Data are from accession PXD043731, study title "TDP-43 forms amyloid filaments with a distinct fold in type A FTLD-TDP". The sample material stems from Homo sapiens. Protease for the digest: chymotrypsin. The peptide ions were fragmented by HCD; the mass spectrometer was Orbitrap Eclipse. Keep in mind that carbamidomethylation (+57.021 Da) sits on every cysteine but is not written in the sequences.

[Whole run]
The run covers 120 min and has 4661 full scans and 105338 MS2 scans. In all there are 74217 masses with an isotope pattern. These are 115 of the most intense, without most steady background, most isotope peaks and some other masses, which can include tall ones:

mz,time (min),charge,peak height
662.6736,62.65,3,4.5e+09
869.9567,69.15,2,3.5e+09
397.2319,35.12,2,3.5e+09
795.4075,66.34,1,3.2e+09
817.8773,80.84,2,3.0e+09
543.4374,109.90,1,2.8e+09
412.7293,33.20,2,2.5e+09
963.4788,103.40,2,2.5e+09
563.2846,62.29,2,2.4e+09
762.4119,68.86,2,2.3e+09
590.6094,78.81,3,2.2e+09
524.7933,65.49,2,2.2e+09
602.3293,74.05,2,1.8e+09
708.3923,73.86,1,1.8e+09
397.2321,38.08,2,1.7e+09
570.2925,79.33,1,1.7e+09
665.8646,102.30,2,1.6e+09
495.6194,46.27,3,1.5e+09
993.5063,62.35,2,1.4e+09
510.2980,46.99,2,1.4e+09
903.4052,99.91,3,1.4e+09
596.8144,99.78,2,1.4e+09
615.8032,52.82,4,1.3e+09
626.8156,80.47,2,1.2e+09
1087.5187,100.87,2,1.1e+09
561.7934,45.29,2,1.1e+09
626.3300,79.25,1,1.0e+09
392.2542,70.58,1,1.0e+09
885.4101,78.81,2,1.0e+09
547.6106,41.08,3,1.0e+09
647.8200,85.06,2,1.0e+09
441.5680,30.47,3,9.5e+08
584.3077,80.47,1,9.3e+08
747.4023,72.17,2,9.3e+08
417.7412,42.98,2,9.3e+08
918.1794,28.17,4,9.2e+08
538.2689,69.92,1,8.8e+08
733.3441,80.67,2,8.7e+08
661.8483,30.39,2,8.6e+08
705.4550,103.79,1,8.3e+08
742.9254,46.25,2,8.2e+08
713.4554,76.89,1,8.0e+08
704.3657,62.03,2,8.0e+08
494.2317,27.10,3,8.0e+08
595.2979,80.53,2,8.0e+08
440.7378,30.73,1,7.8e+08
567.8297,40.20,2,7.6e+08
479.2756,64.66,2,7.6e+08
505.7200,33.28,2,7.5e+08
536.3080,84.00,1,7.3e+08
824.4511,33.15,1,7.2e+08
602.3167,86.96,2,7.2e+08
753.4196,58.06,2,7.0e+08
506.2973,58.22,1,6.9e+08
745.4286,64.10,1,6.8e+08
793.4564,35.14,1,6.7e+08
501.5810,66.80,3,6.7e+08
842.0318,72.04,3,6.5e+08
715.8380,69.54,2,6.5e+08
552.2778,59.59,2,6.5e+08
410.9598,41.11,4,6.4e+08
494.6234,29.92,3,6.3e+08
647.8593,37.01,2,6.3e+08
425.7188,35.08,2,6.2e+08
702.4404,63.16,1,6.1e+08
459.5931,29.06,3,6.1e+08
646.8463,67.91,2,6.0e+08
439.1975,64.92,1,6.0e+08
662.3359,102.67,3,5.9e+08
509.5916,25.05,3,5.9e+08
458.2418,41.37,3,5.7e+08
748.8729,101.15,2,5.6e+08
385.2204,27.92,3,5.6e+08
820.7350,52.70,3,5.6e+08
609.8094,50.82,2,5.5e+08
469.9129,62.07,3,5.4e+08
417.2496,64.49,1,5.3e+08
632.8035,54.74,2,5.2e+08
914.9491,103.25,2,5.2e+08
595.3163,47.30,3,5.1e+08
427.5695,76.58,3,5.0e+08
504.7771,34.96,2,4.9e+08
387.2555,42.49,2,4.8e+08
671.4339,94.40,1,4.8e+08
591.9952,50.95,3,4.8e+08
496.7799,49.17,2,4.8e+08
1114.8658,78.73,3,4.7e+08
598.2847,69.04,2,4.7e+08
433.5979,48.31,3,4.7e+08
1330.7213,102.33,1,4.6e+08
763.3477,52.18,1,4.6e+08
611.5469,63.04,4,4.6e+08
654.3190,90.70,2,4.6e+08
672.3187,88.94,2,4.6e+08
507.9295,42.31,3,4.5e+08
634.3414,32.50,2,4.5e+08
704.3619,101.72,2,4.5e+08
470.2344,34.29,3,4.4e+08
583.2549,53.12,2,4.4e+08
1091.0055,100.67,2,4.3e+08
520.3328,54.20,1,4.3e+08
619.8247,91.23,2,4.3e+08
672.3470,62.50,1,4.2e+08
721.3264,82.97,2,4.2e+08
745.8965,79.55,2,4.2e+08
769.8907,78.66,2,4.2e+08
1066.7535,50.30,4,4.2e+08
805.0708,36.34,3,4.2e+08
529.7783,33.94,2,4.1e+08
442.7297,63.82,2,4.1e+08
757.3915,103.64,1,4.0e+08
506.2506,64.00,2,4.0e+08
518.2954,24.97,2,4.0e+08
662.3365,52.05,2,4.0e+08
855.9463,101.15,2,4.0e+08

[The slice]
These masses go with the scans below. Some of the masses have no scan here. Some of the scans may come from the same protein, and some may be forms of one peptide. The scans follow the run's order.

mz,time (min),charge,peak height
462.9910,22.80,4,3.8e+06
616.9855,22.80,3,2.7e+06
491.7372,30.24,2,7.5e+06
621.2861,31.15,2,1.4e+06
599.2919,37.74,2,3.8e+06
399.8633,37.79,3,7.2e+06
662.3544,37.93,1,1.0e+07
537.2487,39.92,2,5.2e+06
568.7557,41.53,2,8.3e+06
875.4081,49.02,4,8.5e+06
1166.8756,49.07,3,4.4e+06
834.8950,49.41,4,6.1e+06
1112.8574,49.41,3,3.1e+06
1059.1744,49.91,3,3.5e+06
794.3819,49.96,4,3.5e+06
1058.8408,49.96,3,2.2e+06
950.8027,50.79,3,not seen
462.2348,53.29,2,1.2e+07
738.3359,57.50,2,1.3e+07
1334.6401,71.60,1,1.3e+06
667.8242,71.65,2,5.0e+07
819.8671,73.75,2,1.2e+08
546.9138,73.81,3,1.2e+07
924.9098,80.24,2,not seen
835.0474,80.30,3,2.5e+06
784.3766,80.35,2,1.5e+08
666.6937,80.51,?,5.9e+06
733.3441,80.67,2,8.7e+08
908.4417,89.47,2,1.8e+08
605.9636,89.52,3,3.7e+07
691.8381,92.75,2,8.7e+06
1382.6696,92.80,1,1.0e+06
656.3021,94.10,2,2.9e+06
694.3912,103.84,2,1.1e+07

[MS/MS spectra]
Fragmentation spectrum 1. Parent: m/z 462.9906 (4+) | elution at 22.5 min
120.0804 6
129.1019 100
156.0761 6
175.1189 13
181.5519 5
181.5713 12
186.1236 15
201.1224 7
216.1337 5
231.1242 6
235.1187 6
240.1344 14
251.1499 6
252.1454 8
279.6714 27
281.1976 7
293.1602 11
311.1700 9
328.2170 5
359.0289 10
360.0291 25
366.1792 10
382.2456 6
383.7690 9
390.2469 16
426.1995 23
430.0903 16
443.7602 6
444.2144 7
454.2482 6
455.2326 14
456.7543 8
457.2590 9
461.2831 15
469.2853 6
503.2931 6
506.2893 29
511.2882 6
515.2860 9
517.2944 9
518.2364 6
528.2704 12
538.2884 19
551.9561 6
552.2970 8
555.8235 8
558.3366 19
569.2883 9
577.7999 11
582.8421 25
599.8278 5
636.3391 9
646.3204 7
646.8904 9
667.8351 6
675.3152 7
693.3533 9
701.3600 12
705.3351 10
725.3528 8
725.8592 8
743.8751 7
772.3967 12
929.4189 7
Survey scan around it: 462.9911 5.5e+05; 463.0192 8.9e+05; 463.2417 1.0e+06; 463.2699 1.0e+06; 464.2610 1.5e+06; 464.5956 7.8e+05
Marked peaks:
175.1189  y1
390.2469  y3
461.2831  y4
558.3366  y5
279.6714  y5++
538.2884  y9++
667.8351  y11++
725.3528  y12++
186.1236  b2
515.2860  b5
675.3152  b6
506.2893  y9-CH4SO++
693.3533  y12-CH4SO++
281.1976  b3-H2O
382.2456  b4-H2O
518.2364  internal VM[+15.9949]RD
725.8592  y12++ iso1
Peptide: GKLTDCVVM[+15.9949]RDPASKR
ID confidence: secure
Source protein: Heterogeneous nuclear ribonucleoproteins A2/B1 (HNRNPA2B1, P22626)

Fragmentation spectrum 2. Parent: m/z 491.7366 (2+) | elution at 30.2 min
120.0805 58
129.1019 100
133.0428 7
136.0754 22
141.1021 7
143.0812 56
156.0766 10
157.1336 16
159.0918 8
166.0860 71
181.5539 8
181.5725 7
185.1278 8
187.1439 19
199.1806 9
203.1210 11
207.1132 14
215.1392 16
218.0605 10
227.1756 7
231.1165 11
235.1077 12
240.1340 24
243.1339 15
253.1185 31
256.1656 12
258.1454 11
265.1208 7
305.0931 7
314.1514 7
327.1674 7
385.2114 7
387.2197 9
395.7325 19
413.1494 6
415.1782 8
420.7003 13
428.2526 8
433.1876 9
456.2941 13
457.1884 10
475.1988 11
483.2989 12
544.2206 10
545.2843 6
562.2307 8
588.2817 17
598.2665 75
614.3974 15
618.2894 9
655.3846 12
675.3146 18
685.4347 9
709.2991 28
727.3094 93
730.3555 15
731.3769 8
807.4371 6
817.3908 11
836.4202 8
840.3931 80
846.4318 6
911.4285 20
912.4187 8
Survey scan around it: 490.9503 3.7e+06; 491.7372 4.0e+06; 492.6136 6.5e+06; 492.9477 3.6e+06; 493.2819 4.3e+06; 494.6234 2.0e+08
Marked peaks:
166.0860  y1
253.1185  y2
413.1494  y3
598.2665  y5
727.3094  y6
840.3931  y7
420.7003  y7++
911.4285  y8
143.0812  b2
256.1656  b3
385.2114  b4
730.3555  b7
817.3908  b8
235.1077  y2-H2O
709.2991  y6-H2O
157.1336  internal AL-CO
185.1278  internal AL
215.1392  internal LE-CO
218.0605  internal GC
240.1340  internal EK-H2O
243.1339  internal LE
258.1454  internal EK
305.0931  internal GCS
428.2526  internal LEKG
433.1876  internal KGCS
475.1988  internal EKGC
120.0805  F immonium
133.0428  C(cam) immonium
Peptide: AALEKGCSF
ID confidence: secure
Source protein: Prosaposin (PSAP, P07602)

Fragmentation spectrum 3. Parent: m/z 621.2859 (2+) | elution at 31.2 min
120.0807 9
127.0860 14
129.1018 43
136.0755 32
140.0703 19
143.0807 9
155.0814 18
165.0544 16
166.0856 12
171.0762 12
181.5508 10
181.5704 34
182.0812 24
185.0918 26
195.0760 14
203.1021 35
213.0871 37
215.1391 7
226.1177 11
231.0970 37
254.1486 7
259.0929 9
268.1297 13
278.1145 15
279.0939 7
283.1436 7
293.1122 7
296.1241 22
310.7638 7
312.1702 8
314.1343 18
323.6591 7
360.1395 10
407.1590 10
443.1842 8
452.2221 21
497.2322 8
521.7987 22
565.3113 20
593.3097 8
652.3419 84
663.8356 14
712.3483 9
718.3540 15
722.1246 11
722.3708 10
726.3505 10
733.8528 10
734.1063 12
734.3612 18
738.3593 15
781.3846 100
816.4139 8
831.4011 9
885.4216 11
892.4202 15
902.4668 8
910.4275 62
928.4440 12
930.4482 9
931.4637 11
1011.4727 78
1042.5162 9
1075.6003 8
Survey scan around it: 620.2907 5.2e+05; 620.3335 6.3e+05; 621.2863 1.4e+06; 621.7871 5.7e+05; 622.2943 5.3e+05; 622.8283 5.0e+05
Marked peaks:
182.0812  y1
296.1241  y2
452.2221  y3
565.3113  y4
652.3419  y5
781.3846  y6
910.4275  y7
1011.4727  y8
231.0970  b2
278.1145  y2-H2O
279.0939  y2-NH3
892.4202  y7-H2O
497.2322  y8-H2O++
213.0871  b2-H2O
314.1343  b3-H2O
928.4440  b8-H2O
203.1021  a2
259.0929  internal EE
360.1395  internal TEE
136.0755  Y immonium
Peptide: ETTEESLRNY
ID confidence: secure
Source protein: Heterogeneous nuclear ribonucleoproteins A2/B1 (HNRNPA2B1, P22626)

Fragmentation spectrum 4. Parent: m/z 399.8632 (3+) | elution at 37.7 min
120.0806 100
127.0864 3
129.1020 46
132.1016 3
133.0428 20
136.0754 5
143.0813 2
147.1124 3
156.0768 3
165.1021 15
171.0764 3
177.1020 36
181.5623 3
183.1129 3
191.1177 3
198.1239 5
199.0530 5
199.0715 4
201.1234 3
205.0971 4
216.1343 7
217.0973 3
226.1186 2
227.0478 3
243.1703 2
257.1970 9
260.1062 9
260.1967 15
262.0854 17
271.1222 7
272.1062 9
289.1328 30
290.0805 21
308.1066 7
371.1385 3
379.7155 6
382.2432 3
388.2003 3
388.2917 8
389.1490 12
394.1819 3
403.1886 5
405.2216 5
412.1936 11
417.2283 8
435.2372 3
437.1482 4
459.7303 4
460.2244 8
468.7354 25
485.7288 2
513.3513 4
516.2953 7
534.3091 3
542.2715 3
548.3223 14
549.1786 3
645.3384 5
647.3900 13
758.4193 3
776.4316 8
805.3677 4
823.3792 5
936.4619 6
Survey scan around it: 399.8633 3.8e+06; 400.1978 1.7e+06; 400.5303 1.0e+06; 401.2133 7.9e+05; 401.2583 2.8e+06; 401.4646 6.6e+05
Marked peaks:
132.1016  y1
260.1967  y2
388.2917  y3
548.3223  y4
647.3900  y5
776.4316  y6
936.4619  y7
468.7354  y7++
542.2715  y8++
243.1703  y2-NH3
758.4193  y6-H2O
379.7155  y6-H2O++
459.7303  y7-H2O++
460.2244  y7-NH3++
371.1385  internal CEV-H2O
388.2003  internal VCK
389.1490  internal CEV
417.2283  internal CKK
437.1482  internal FCE
516.2953  internal VCKK
549.1786  internal CEVC
120.0806  F immonium
133.0428  C(cam) immonium
Peptide: GGFCEVCKKL
ID confidence: secure
Source protein: Prosaposin (PSAP, P07602)

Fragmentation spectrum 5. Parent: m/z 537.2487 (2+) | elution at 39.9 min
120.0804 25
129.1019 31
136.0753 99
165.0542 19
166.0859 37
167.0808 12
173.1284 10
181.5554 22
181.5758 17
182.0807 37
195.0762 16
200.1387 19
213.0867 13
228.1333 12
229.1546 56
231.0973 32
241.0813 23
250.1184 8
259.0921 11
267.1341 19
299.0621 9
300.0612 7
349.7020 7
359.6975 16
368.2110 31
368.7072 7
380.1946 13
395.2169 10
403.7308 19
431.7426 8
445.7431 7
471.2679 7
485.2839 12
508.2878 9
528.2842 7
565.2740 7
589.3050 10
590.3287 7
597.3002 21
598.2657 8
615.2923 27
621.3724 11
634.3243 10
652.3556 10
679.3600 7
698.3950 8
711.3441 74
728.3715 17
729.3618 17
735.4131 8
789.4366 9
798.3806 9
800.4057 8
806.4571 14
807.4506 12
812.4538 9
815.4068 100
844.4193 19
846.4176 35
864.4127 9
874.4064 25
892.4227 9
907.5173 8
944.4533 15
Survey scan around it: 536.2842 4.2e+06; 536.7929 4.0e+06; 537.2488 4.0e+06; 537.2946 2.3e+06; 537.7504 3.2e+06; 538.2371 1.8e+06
Marked peaks:
182.0807  y1
615.2923  y4
728.3715  y5
815.4068  y6
944.4533  y7
259.0921  b2
729.3618  b6
892.4227  b7
598.2657  y4-NH3
798.3806  y6-NH3
241.0813  b2-H2O
597.3002  b5-H2O
711.3441  b6-H2O
874.4064  b7-H2O
231.0973  a2
471.2679  internal SLRN
136.0753  Y immonium
Peptide: EESLRNYY
ID confidence: secure
Source protein: Heterogeneous nuclear ribonucleoproteins A2/B1 (HNRNPA2B1, P22626)

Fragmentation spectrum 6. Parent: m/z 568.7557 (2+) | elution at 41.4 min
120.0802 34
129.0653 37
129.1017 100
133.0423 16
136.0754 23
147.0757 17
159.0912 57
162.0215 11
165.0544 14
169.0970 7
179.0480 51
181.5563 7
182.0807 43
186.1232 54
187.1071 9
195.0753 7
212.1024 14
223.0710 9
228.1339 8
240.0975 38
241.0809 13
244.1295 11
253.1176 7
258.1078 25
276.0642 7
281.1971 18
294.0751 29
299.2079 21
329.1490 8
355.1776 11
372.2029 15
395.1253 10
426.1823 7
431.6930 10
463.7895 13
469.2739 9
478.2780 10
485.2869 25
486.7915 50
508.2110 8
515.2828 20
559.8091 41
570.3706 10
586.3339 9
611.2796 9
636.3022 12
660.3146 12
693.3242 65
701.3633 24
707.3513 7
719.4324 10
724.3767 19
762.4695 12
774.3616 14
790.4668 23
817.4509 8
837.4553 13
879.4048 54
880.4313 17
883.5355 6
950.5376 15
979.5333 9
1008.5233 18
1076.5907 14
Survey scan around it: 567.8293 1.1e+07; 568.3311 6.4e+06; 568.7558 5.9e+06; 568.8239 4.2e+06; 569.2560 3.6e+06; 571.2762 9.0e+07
Marked peaks:
179.0480  y1
294.0751  y2
395.1253  y3
508.2110  y4
636.3022  y5
693.3242  y6
879.4048  y7
258.1078  b2
276.0642  y2-H2O
431.6930  y7-NH3++
240.0975  b2-H2O
241.0809  b2-NH3
426.1823  b3-H2O
724.3767  b6-H2O
299.2079  internal GKL
372.2029  internal WGK
485.2869  internal WGKL
133.0423  C(cam) immonium
159.0912  W immonium
Peptide: EQWGKLTDC
ID confidence: secure
Source protein: Heterogeneous nuclear ribonucleoproteins A2/B1 (HNRNPA2B1, P22626)

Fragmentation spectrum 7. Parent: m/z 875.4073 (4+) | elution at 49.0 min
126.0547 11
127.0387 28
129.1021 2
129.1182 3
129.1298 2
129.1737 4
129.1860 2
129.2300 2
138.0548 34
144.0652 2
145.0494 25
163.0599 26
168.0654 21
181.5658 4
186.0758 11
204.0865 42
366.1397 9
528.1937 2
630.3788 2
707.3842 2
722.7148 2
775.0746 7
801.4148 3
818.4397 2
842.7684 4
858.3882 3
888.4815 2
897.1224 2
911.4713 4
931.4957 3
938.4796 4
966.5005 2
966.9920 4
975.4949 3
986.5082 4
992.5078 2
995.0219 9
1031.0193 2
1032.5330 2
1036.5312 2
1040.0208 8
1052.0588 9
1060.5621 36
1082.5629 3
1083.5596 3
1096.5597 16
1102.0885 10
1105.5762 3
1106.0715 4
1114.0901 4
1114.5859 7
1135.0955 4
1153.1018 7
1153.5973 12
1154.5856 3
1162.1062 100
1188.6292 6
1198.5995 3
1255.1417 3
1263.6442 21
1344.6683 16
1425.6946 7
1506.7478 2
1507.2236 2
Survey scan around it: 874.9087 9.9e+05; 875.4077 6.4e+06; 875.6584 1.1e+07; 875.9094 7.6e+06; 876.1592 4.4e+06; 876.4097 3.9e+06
Marked peaks:
630.3788  y5
931.4957  b8
1188.6292  b10
938.4796  b16++
995.0219  b17++
801.4148  b14-NH3++
986.5082  b17-NH3++
129.1021  a2
138.0548  HexNAc fragment oxonium
144.0652  HexNAc fragment oxonium
168.0654  HexNAc-2H2O oxonium
186.0758  HexNAc-H2O oxonium
204.0865  HexNAc oxonium
366.1397  HexHexNAc oxonium
528.1937  Hex2HexNAc oxonium
707.3842  Y0+++
775.0746  Y1+++
842.7684  Y2+++
1162.1062  Y1++
1263.6442  Y2++
1344.6683  Y3++
1425.6946  Y4++
Peptide: VGYLDRNLEKN[+1378.4757]STKQEIL
ID confidence: probable
Source protein: Prosaposin (PSAP, P07602)

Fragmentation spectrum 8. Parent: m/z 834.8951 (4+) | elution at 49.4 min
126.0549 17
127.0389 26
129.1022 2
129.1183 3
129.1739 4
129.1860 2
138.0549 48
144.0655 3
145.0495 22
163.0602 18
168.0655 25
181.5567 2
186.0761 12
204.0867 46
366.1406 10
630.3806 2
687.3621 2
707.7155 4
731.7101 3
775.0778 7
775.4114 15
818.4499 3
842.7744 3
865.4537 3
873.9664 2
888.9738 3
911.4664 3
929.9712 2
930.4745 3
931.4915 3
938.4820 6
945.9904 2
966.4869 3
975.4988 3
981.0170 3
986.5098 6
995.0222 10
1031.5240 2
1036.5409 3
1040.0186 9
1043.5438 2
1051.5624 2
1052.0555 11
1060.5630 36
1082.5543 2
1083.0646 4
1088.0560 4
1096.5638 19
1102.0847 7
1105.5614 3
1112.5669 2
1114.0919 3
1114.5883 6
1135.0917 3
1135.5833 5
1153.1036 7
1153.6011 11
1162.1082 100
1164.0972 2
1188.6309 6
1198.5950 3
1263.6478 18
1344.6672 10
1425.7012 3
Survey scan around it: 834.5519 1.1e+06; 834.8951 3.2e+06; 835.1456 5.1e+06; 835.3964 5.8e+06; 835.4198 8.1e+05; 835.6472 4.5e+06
Marked peaks:
630.3806  y5
818.4499  y7
931.4915  b8
1060.5630  b9
1188.6309  b10
873.9664  b15++
938.4820  b16++
995.0222  b17++
865.4537  b15-NH3++
929.9712  b16-NH3++
986.5098  b17-NH3++
129.1022  a2
138.0549  HexNAc fragment oxonium
144.0655  HexNAc fragment oxonium
168.0655  HexNAc-2H2O oxonium
186.0761  HexNAc-H2O oxonium
204.0867  HexNAc oxonium
366.1406  HexHexNAc oxonium
775.0778  Y1+++
842.7744  Y2+++
1162.1082  Y1++
1263.6478  Y2++
1344.6672  Y3++
1425.7012  Y4++
775.4114  Y1+++ iso1
930.4745  b16-NH3++ iso1
Peptide: VGYLDRNLEKN[+1216.4229]STKQEIL
ID confidence: probable
Source protein: Prosaposin (PSAP, P07602)

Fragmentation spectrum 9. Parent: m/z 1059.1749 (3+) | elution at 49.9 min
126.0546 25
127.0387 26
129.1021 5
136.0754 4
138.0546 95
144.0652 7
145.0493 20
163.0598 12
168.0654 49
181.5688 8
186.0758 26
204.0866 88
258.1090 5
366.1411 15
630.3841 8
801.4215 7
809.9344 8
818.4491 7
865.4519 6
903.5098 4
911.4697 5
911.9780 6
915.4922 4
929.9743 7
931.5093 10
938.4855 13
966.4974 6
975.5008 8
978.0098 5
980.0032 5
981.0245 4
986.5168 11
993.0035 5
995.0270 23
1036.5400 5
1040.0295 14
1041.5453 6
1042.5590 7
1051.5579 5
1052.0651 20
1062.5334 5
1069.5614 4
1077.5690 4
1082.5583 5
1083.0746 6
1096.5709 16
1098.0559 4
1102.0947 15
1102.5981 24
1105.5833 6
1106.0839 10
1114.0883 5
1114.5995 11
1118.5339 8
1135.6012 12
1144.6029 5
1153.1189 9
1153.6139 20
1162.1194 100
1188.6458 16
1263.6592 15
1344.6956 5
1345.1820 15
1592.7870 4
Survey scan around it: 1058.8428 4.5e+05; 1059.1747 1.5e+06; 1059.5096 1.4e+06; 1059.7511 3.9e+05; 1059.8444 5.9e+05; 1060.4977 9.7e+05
Marked peaks:
630.3841  y5
931.5093  b8
1188.6458  b10
809.9344  b14++
938.4855  b16++
995.0270  b17++
865.4519  b15-NH3++
929.9743  b16-NH3++
986.5168  b17-NH3++
129.1021  a2
903.5098  a8
138.0546  HexNAc fragment oxonium
144.0652  HexNAc fragment oxonium
168.0654  HexNAc-2H2O oxonium
186.0758  HexNAc-H2O oxonium
204.0866  HexNAc oxonium
366.1411  HexHexNAc oxonium
1162.1194  Y1++
1263.6592  Y2++
258.1090  internal QE
136.0754  Y immonium
Peptide: VGYLDRNLEKN[+1054.3700]STKQEIL via the M+1 peak
ID confidence: probable
Source protein: Prosaposin (PSAP, P07602)

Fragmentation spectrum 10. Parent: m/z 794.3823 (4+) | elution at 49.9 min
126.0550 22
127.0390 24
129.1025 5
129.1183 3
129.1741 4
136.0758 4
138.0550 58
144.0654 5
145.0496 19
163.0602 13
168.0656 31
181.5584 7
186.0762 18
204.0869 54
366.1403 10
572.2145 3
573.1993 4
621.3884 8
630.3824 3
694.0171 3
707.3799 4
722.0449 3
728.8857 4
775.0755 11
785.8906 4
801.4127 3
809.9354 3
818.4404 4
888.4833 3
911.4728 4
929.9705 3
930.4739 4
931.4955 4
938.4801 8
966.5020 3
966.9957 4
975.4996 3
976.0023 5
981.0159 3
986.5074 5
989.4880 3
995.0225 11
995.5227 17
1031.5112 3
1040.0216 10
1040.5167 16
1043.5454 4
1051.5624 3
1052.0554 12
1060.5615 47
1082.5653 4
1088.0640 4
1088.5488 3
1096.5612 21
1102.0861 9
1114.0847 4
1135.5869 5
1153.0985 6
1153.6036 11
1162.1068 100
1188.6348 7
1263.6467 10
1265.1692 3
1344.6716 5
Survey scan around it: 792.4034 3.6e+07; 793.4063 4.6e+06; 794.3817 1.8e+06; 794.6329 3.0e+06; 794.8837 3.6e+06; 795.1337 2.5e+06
Marked peaks:
630.3824  y5
931.4955  b8
1188.6348  b10
809.9354  b14++
938.4801  b16++
995.0225  b17++
801.4127  b14-NH3++
929.9705  b16-NH3++
986.5074  b17-NH3++
129.1025  a2
138.0550  HexNAc fragment oxonium
144.0654  HexNAc fragment oxonium
168.0656  HexNAc-2H2O oxonium
186.0762  HexNAc-H2O oxonium
204.0869  HexNAc oxonium
366.1403  HexHexNAc oxonium
707.3799  Y0+++
775.0755  Y1+++
1162.1068  Y1++
1263.6467  Y2++
1344.6716  Y3++
136.0758  Y immonium
930.4739  b16-NH3++ iso1
995.5227  b17++ iso1
Peptide: VGYLDRNLEKN[+1054.3700]STKQEIL
ID confidence: probable
Source protein: Prosaposin (PSAP, P07602)

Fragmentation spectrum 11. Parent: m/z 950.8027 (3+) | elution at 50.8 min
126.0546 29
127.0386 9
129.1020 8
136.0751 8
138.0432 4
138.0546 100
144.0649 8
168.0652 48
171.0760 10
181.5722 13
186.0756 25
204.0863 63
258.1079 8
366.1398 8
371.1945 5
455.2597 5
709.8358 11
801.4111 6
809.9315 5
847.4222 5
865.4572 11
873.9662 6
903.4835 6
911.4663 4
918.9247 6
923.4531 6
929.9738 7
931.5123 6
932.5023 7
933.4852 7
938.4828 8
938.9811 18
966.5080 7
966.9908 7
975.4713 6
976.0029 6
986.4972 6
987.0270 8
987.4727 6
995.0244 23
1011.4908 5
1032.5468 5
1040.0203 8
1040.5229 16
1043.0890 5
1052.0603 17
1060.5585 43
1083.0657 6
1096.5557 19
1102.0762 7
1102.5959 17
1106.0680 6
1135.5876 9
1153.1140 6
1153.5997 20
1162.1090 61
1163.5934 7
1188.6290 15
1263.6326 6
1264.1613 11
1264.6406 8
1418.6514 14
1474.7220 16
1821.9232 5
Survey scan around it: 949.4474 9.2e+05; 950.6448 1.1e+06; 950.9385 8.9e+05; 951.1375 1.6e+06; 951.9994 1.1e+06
Marked peaks:
932.5023  y8
931.5123  b8
1060.5585  b9
1188.6290  b10
809.9315  b14++
873.9662  b15++
938.4828  b16++
995.0244  b17++
801.4111  b14-NH3++
865.4572  b15-NH3++
929.9738  b16-NH3++
986.4972  b17-NH3++
129.1020  a2
1032.5468  a9
138.0546  HexNAc fragment oxonium
144.0649  HexNAc fragment oxonium
168.0652  HexNAc-2H2O oxonium
186.0756  HexNAc-H2O oxonium
204.0863  HexNAc oxonium
366.1398  HexHexNAc oxonium
1162.1090  Y1++
1263.6326  Y2++
258.1079  internal QE
371.1945  internal QEI
136.0751  Y immonium
Peptide: VGYLDRNLEKN[+730.2644]STKQEIL
ID confidence: probable
Source protein: Prosaposin (PSAP, P07602)

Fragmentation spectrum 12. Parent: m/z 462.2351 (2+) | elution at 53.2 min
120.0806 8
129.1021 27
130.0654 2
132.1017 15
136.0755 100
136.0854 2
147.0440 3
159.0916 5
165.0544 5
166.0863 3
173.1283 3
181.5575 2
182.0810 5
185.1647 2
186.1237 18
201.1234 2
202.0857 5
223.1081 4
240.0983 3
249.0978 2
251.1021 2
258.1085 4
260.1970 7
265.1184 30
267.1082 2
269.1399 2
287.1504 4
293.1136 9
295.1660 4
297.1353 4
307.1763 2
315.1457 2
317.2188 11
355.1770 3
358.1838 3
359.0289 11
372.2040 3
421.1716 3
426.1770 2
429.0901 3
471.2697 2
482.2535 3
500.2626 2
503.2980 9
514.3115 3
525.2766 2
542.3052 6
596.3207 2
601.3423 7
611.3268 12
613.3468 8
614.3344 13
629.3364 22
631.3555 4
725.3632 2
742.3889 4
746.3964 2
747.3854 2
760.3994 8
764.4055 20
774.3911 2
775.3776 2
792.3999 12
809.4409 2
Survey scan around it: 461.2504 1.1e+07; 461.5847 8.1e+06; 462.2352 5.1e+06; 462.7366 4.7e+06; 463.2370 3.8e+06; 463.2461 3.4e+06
Marked peaks:
132.1017  y1
260.1970  y2
317.2188  y3
503.2980  y4
631.3555  y5
760.3994  y6
293.1136  b2
421.1716  b3
614.3344  y5-NH3
742.3889  y6-H2O
265.1184  a2
186.1237  internal GK
240.0983  internal EQ-H2O
258.1085  internal EQ
287.1504  internal QW-CO
315.1457  internal QW
372.2040  internal WGK
500.2626  internal QWGK
136.0755  Y immonium
159.0916  W immonium
Peptide: YEQWGKL
ID confidence: secure
Source protein: Heterogeneous nuclear ribonucleoproteins A2/B1 (HNRNPA2B1, P22626)

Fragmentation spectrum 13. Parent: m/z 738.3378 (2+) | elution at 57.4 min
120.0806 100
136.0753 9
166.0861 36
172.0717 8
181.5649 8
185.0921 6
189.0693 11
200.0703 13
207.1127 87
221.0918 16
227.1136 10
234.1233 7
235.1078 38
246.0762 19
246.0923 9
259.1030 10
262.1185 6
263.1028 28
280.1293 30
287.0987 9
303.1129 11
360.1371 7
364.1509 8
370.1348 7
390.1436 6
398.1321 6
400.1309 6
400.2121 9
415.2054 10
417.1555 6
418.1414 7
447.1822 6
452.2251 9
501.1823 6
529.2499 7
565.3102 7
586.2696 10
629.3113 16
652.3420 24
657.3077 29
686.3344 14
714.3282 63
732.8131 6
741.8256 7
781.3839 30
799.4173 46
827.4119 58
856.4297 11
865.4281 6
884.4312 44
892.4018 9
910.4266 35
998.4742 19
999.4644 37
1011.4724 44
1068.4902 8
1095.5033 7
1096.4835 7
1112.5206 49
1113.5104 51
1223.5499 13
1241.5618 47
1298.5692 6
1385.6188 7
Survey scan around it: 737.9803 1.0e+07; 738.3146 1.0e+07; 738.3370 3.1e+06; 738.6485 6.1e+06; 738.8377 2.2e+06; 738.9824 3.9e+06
Relative to scan 3, this peptide measures about 234.10 Da heavier. Recurring here: scan 3's y3, y4, y5, y6, y7 and y8.
Marked peaks:
452.2251  y3
565.3102  y4
652.3420  y5
781.3839  y6
910.4266  y7
1011.4724  y8
1112.5206  y9
1241.5618  y10
235.1078  b2
364.1509  b3
1095.5033  y9-NH3
1223.5499  y10-H2O
207.1127  a2
360.1371  internal TEE
120.0806  F immonium
136.0753  Y immonium
Peptide: SFETTEESLRNY
ID confidence: secure
Source protein: Heterogeneous nuclear ribonucleoproteins A2/B1 (HNRNPA2B1, P22626)

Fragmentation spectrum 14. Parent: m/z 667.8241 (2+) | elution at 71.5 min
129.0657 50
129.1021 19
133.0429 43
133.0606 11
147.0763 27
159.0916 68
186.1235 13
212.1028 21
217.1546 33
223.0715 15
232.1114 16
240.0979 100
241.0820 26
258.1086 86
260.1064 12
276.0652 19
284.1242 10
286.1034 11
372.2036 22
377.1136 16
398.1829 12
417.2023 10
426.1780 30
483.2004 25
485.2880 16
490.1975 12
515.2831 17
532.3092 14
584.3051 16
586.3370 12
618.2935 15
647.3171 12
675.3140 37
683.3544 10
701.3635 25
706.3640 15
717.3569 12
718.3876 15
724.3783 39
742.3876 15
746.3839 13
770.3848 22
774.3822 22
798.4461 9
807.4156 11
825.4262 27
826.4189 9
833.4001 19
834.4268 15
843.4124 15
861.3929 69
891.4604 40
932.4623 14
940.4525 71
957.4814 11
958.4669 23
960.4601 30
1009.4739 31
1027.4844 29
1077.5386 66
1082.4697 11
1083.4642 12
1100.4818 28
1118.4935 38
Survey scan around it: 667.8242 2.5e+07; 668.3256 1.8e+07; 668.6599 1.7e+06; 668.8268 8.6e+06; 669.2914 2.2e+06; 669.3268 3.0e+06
Compared with scan 6, this peptide measures about 198.14 Da heavier. Recurring here: that scan's b2. Shifted by that mass: scan 6's y6 to 891.4604 (y8 here), y7 to 1077.5386 (y9 here).
Marked peaks:
217.1546  y2
891.4604  y8
1077.5386  y9
258.1086  b2
742.3876  b6
958.4669  b8
1118.4935  b9
240.0979  b2-H2O
241.0820  b2-NH3
426.1780  b3-H2O
483.2004  b4-H2O
724.3783  b6-H2O
825.4262  b7-H2O
940.4525  b8-H2O
1100.4818  b9-H2O
186.1235  internal GK
232.1114  internal CV-CO
260.1064  internal CV
276.0652  internal DC
372.2036  internal WGK
377.1136  internal TDC
485.2880  internal WGKL
490.1975  internal LTDC
133.0429  C(cam) immonium
159.0916  W immonium
Peptide: EQWGKLTDCVV
ID confidence: secure
Source protein: Heterogeneous nuclear ribonucleoproteins A2/B1 (HNRNPA2B1, P22626)

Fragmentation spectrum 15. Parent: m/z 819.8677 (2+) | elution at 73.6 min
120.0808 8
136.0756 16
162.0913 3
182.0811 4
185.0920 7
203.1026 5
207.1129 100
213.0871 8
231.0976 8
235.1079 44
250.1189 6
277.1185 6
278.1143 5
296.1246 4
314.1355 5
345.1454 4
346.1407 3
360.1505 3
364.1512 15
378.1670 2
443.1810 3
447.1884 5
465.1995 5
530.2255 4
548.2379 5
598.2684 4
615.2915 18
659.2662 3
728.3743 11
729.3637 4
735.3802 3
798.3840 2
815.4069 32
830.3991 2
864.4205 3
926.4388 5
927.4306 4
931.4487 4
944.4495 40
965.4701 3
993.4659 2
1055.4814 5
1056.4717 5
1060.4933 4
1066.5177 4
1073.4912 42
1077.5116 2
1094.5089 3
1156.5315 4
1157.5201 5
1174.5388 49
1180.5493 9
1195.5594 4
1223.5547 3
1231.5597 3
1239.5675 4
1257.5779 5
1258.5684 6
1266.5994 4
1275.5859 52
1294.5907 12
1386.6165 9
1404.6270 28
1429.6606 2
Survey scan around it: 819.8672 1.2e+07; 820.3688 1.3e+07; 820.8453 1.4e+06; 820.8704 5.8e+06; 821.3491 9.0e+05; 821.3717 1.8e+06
Relative to scan 13, this peptide measures about 163.06 Da heavier. Recurring here: scan 13's b2 and b3. Moved by the same mass: that scan's y3 to 615.2915 (y4 here), y4 to 728.3743 (y5 here), y5 to 815.4069 (y6 here), y6 to 944.4495 (y7 here), y7 to 1073.4912 (y8 here).
Marked peaks:
182.0811  y1
345.1454  y2
615.2915  y4
728.3743  y5
815.4069  y6
944.4495  y7
1073.4912  y8
1174.5388  y9
1275.5859  y10
1404.6270  y11
235.1079  b2
364.1512  b3
465.1995  b4
1180.5493  b10
1294.5907  b11
598.2684  y4-NH3
798.3840  y6-NH3
926.4388  y7-H2O
927.4306  y7-NH3
1055.4814  y8-H2O
1056.4717  y8-NH3
1156.5315  y9-H2O
1157.5201  y9-NH3
1257.5779  y10-H2O
1258.5684  y10-NH3
1386.6165  y11-H2O
346.1407  b3-H2O
447.1884  b4-H2O
548.2379  b5-H2O
207.1129  a2
1266.5994  a11
185.0920  internal TT-H2O
203.1026  internal TT
213.0871  internal ET-H2O
231.0976  internal ET
250.1189  internal NY-CO
277.1185  internal FE
278.1143  internal NY
378.1670  internal FET
120.0808  F immonium
136.0756  Y immonium
Peptide: SFETTEESLRNYY
ID confidence: secure
Source protein: Heterogeneous nuclear ribonucleoproteins A2/B1 (HNRNPA2B1, P22626)

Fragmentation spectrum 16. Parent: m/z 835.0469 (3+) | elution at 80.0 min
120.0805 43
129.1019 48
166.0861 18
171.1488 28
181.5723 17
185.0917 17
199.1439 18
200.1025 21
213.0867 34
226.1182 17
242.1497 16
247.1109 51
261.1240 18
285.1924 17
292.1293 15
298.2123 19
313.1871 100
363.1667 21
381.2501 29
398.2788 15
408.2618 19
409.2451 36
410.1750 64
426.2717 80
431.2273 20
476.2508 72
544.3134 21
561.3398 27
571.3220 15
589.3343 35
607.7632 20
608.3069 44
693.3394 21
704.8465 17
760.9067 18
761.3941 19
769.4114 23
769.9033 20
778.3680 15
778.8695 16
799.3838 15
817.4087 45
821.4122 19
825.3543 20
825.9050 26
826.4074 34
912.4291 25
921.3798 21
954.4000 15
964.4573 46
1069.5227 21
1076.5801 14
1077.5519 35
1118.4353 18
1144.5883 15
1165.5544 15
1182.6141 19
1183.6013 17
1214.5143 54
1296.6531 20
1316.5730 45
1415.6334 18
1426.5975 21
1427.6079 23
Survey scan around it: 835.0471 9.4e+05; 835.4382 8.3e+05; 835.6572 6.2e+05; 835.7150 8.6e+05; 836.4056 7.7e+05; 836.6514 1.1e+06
Marked peaks:
166.0861  y1
825.3543  y6
954.4000  y7
1214.5143  y9
607.7632  y9++
1426.5975  y11
964.4573  b9
1077.5519  b10
799.3838  b8-H2O
120.0805  F immonium
1427.6079  y11 iso1
Peptide: AALEKGCSFLPDPYQ[+0.9840]KQCDQF
ID confidence: favoured
Not ruled out: AALEKGCSFLPDPYQKQCDQ[+0.9840]F, outside chance; AALEKGCSFLPDPYQKQ[+0.9840]CDQF, outside chance
These differ only in where the modification sits.
Source protein: Prosaposin (PSAP, P07602)

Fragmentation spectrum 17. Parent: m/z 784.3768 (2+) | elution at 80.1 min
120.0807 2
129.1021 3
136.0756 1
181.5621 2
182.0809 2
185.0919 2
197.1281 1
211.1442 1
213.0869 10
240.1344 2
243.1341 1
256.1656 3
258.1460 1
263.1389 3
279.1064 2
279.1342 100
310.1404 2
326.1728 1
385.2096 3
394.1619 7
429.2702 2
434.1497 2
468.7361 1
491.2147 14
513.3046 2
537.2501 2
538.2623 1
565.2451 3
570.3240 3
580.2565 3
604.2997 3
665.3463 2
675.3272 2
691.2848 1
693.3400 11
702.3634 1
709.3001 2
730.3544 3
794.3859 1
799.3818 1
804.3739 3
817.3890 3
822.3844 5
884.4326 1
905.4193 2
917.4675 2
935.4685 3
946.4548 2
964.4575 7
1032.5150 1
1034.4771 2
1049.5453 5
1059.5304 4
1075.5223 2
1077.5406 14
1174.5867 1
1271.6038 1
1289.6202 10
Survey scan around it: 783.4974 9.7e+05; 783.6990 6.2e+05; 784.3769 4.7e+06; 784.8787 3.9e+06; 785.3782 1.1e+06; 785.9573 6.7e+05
Against scan 2, this peptide measures about 585.28 Da heavier. Shared peaks include that scan's b3, b4, b7 and b8.
Marked peaks:
182.0809  y1
279.1342  y2
394.1619  y3
491.2147  y4
604.2997  y5
256.1656  b3
385.2096  b4
513.3046  b5
570.3240  b6
730.3544  b7
817.3890  b8
964.4575  b9
1077.5406  b10
1174.5867  b11
1289.6202  b12
799.3818  b8-H2O
946.4548  b9-H2O
1059.5304  b10-H2O
1271.6038  b12-H2O
702.3634  a7
1049.5453  a10
185.0919  internal PD-CO
211.1442  internal LP
213.0869  internal PD
240.1344  internal EK-H2O
243.1341  internal LE
258.1460  internal EK
310.1404  internal PDP
326.1728  internal LPD
120.0807  F immonium
136.0756  Y immonium
Peptide: AALEKGCSFLPDPY
ID confidence: secure
Source protein: Prosaposin (PSAP, P07602)

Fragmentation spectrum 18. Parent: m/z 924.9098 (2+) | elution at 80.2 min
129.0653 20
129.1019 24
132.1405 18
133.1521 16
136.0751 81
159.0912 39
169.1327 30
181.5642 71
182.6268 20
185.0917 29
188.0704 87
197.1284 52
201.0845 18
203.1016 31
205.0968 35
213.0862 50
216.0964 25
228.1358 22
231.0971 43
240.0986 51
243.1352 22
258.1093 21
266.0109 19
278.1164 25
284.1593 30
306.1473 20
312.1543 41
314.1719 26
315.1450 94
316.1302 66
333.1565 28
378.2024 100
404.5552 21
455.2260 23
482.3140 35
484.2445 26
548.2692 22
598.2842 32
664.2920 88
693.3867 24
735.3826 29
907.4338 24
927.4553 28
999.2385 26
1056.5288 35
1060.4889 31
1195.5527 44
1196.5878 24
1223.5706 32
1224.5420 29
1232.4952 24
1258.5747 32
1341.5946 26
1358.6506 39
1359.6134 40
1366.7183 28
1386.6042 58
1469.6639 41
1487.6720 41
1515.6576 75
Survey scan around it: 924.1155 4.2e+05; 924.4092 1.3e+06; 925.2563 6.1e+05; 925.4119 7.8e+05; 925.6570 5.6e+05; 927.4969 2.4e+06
Marked peaks:
205.0968  y1
333.1565  y2
1258.5747  y9
231.0971  b2
1060.4889  b9
1386.6042  b11
1515.6576  b12
315.1450  y2-H2O
316.1302  y2-NH3
213.0862  b2-H2O
203.1016  a2
1487.6720  a12
136.0751  Y immonium
159.0912  W immonium
Peptide: ETTEESLRNYYEQW via the M+1 peak
ID confidence: secure
Source protein: Heterogeneous nuclear ribonucleoproteins A2/B1 (HNRNPA2B1, P22626)

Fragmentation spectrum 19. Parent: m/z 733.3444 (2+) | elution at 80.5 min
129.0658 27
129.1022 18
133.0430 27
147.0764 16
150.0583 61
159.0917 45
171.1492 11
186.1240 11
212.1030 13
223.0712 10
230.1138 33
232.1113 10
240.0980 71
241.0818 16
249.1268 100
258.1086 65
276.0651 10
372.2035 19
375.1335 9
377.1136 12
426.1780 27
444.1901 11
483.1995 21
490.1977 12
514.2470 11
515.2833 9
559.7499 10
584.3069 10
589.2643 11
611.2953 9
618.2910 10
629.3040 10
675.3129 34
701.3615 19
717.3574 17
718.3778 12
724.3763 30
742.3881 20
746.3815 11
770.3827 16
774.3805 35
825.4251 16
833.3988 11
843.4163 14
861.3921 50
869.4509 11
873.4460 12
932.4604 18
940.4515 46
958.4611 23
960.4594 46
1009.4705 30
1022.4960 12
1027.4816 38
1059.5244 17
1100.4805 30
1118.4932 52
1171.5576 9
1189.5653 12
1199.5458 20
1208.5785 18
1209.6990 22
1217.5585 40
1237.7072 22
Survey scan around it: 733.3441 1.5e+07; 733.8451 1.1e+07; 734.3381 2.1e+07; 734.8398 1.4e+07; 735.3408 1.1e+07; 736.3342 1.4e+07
Relative to scan 14, this peptide measures about 131.04 Da heavier. The peaks in common include scan 14's b2, b6, b8 and b9. Shifted by that mass: scan 14's y8 to 1022.4960 (y9 here), y9 to 1208.5785 (y10 here).
Marked peaks:
150.0583  y1
249.1268  y2
1022.4960  y9
1208.5785  y10
258.1086  b2
444.1901  b3
629.3040  b5
742.3881  b6
958.4611  b8
1118.4932  b9
559.7499  b9++
1217.5585  b10
240.0980  b2-H2O
241.0818  b2-NH3
426.1780  b3-H2O
483.1995  b4-H2O
611.2953  b5-H2O
724.3763  b6-H2O
825.4251  b7-H2O
940.4515  b8-H2O
1100.4805  b9-H2O
1199.5458  b10-H2O
230.1138  a2
1189.5653  a10
186.1240  internal GK
276.0651  internal DC
372.2035  internal WGK
375.1335  internal DCV
377.1136  internal TDC
490.1977  internal LTDC
133.0430  C(cam) immonium
159.0917  W immonium
Peptide: EQWGKLTDCVVM
ID confidence: secure
Source protein: Heterogeneous nuclear ribonucleoproteins A2/B1 (HNRNPA2B1, P22626)

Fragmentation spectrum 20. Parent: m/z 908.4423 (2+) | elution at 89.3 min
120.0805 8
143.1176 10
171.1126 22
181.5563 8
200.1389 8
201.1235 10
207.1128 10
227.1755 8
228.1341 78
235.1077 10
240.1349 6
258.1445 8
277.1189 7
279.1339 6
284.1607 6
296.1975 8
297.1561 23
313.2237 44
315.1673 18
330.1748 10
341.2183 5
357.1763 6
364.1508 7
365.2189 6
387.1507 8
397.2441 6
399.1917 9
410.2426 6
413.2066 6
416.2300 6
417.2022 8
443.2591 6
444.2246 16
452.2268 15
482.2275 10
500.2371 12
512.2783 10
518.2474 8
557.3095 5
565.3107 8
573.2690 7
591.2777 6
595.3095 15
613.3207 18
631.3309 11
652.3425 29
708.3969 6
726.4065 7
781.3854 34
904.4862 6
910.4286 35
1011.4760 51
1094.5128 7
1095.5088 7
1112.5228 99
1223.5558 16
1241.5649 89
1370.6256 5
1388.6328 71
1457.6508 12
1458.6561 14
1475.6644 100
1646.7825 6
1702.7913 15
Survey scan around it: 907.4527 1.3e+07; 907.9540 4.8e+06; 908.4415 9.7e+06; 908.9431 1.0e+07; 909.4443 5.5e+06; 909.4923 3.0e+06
Compared with scan 13, this peptide measures about 340.21 Da heavier. Recurring here: that scan's y3, y4, y5, y6, y7, y8, y9 and y10.
Marked peaks:
452.2268  y3
565.3107  y4
652.3425  y5
781.3854  y6
910.4286  y7
1011.4760  y8
1112.5228  y9
1241.5649  y10
1388.6328  y11
1475.6644  y12
1702.7913  y15
171.1126  b2
228.1341  b3
341.2183  b4
1094.5128  y9-H2O
1223.5558  y10-H2O
1370.6256  y11-H2O
1457.6508  y12-H2O
410.2426  b5-H2O
557.3095  b6-H2O
143.1176  a2
200.1389  a3
313.2237  a4
201.1235  internal LS
207.1128  internal SF-CO
235.1077  internal SF
240.1349  internal GLS-H2O
258.1445  internal GLS
277.1189  internal FE
315.1673  internal GGLS
364.1508  internal SFE
120.0805  F immonium
1095.5088  y9-H2O iso1
1458.6561  y12-H2O iso1
Peptide: IGGLSFETTEESLRNY
ID confidence: secure
Source protein: Heterogeneous nuclear ribonucleoproteins A2/B1 (HNRNPA2B1, P22626)

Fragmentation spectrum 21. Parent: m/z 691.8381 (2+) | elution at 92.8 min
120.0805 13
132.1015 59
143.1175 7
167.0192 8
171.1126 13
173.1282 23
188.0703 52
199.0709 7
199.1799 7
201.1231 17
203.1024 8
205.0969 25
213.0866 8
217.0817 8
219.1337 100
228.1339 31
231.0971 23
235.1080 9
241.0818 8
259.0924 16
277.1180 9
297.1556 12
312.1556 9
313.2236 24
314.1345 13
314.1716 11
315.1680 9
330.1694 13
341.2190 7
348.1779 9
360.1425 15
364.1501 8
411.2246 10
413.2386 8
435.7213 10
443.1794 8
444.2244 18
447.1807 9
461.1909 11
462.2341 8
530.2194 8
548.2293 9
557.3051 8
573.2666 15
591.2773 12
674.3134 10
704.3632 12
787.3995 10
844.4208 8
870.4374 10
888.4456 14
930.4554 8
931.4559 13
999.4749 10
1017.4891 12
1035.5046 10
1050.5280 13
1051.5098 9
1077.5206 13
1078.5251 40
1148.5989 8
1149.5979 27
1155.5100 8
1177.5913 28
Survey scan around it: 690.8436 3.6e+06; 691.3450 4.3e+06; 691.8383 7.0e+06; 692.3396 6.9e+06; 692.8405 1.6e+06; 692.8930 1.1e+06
Compared with scan 20, this peptide measures about 433.21 Da lighter. Recurring here: scan 20's b2, b3 and b4. Moved by the same mass: that scan's y4 to 132.1015 (y1 here), y5 to 219.1337 (y2 here), y6 to 348.1779 (y3 here).
Marked peaks:
132.1015  y1
219.1337  y2
348.1779  y3
171.1126  b2
228.1339  b3
341.2190  b4
704.3632  b7
1035.5046  b10
201.1231  y2-H2O
330.1694  y3-H2O
557.3051  b6-H2O
787.3995  b8-H2O
888.4456  b9-H2O
1017.4891  b10-H2O
143.1175  a2
313.2236  a4
315.1680  internal GGLS
360.1425  internal TEE
364.1501  internal SFE
461.1909  internal ETTE
120.0805  F immonium
Peptide: IGGLSFETTEESL
ID confidence: secure
Source protein: Heterogeneous nuclear ribonucleoproteins A2/B1 (HNRNPA2B1, P22626)

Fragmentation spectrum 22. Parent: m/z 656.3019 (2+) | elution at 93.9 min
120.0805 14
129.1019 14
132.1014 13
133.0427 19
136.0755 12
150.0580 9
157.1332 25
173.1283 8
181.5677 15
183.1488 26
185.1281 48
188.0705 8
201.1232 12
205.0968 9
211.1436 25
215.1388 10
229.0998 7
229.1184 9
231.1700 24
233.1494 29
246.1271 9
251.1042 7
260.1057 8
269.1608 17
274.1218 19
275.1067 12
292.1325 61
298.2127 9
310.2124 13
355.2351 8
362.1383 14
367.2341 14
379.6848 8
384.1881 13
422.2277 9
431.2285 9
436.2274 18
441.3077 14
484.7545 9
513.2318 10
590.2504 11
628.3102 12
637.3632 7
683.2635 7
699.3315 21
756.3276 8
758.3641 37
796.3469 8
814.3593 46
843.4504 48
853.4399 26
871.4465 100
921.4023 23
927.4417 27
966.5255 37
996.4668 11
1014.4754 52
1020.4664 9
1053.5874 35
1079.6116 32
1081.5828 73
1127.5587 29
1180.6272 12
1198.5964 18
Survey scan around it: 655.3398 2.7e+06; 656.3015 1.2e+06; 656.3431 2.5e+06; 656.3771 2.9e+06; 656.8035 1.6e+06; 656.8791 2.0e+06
Marked peaks:
132.1014  y1
292.1325  y2
229.1184  b2
590.2504  b5
921.4023  b8
1020.4664  b9
274.1218  y2-H2O
756.3276  b7-H2O
201.1232  a2
120.0805  F immonium
133.0427  C(cam) immonium
Peptide: VEVM[+15.9949]DPSFVCL
ID confidence: probable
Source protein: Prosaposin (PSAP, P07602)
Likely also present: IALSIDSVEDHL/2 at m/z 656.34, with b2 185.1281, y2 269.1608, b3 298.2127, y3 384.1881, y4 513.2318, y6 699.3315, y7 814.3593, y8 927.4417, y9 1014.4754, y10 1127.5587, y11 1198.5964

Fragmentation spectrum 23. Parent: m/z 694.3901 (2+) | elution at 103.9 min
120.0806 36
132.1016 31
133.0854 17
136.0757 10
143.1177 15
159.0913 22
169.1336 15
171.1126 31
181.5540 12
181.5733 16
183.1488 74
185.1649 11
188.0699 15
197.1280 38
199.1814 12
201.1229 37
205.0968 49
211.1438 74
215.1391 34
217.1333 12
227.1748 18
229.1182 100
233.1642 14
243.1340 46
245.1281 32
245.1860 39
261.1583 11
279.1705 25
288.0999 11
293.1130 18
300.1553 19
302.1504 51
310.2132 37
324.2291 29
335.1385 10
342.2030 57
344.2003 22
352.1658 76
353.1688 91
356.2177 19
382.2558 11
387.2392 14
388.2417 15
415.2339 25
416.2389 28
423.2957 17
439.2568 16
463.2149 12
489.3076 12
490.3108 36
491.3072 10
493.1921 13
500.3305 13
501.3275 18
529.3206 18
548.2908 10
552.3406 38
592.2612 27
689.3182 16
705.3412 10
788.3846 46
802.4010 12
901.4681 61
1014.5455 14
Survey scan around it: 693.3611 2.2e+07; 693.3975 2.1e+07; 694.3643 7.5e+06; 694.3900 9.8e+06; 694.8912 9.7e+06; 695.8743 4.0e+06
Marked peaks:
132.1016  y1
245.1860  y2
171.1126  b2
300.1553  b3
463.2149  b4
592.2612  b5
689.3182  b6
788.3846  b7
901.4681  b8
1014.5455  b9
227.1748  y2-H2O
356.2177  y3-H2O
143.1177  a2
136.0757  Y immonium
Peptide: VAEYEPVLIEIL
ID confidence: secure
Source protein: Prosaposin (PSAP, P07602)

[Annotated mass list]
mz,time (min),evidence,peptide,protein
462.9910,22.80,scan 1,GKLTDCVVM[+15.9949]RDPASKR,HNRNPA2B1
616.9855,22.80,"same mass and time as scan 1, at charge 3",GKLTDCVVM[+15.9949]RDPASKR,HNRNPA2B1
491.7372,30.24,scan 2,AALEKGCSF,PSAP
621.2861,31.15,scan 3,ETTEESLRNY,HNRNPA2B1
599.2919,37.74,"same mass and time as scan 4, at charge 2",GGFCEVCKKL,PSAP
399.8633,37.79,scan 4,GGFCEVCKKL,PSAP
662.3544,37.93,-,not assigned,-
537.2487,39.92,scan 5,EESLRNYY,HNRNPA2B1
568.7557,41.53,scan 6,EQWGKLTDC,HNRNPA2B1
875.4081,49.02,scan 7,VGYLDRNLEKN[+1378.4757]STKQEIL,PSAP
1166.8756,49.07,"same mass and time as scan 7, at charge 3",VGYLDRNLEKN[+1378.4757]STKQEIL,PSAP
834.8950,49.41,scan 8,VGYLDRNLEKN[+1216.4229]STKQEIL,PSAP
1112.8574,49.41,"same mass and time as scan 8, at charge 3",VGYLDRNLEKN[+1216.4229]STKQEIL,PSAP
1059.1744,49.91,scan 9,VGYLDRNLEKN[+1054.3700]STKQEIL via the M+1 peak,PSAP
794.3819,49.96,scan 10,VGYLDRNLEKN[+1054.3700]STKQEIL,PSAP
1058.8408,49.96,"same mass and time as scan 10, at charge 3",VGYLDRNLEKN[+1054.3700]STKQEIL,PSAP
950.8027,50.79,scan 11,VGYLDRNLEKN[+730.2644]STKQEIL,PSAP
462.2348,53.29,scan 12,YEQWGKL,HNRNPA2B1
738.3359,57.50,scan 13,SFETTEESLRNY,HNRNPA2B1
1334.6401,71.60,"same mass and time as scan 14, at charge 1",EQWGKLTDCVV,HNRNPA2B1
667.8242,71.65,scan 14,EQWGKLTDCVV,HNRNPA2B1
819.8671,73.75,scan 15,SFETTEESLRNYY,HNRNPA2B1
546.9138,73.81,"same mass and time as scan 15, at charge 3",SFETTEESLRNYY,HNRNPA2B1
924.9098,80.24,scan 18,ETTEESLRNYYEQW via the M+1 peak,HNRNPA2B1
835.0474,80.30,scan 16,AALEKGCSFLPDPYQ[+0.9840]KQCDQF (site uncertain),PSAP
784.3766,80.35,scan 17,AALEKGCSFLPDPY,PSAP
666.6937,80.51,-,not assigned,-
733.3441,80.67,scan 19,EQWGKLTDCVVM,HNRNPA2B1
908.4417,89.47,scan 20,IGGLSFETTEESLRNY,HNRNPA2B1
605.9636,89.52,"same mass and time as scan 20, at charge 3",IGGLSFETTEESLRNY,HNRNPA2B1
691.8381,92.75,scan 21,IGGLSFETTEESL,HNRNPA2B1
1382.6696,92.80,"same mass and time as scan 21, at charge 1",IGGLSFETTEESL,HNRNPA2B1
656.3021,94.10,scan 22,VEVM[+15.9949]DPSFVCL,PSAP
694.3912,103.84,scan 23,VAEYEPVLIEIL,PSAP

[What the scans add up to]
- Scans 1, 3, 5, 6, 12, 13, 14, 15, 18, 19, 20 and 21: 12 peptides of Heterogeneous nuclear ribonucleoproteins A2/B1 (HNRNPA2B1, P22626). These scans cover residues 25-60 of its 353 residues.
- Scans 2, 4, 7, 8, 9, 10, 11, 16, 17, 22 and 23: 7 peptides of Prosaposin (PSAP, P07602). These scans cover residues 406-477 of its 524 residues.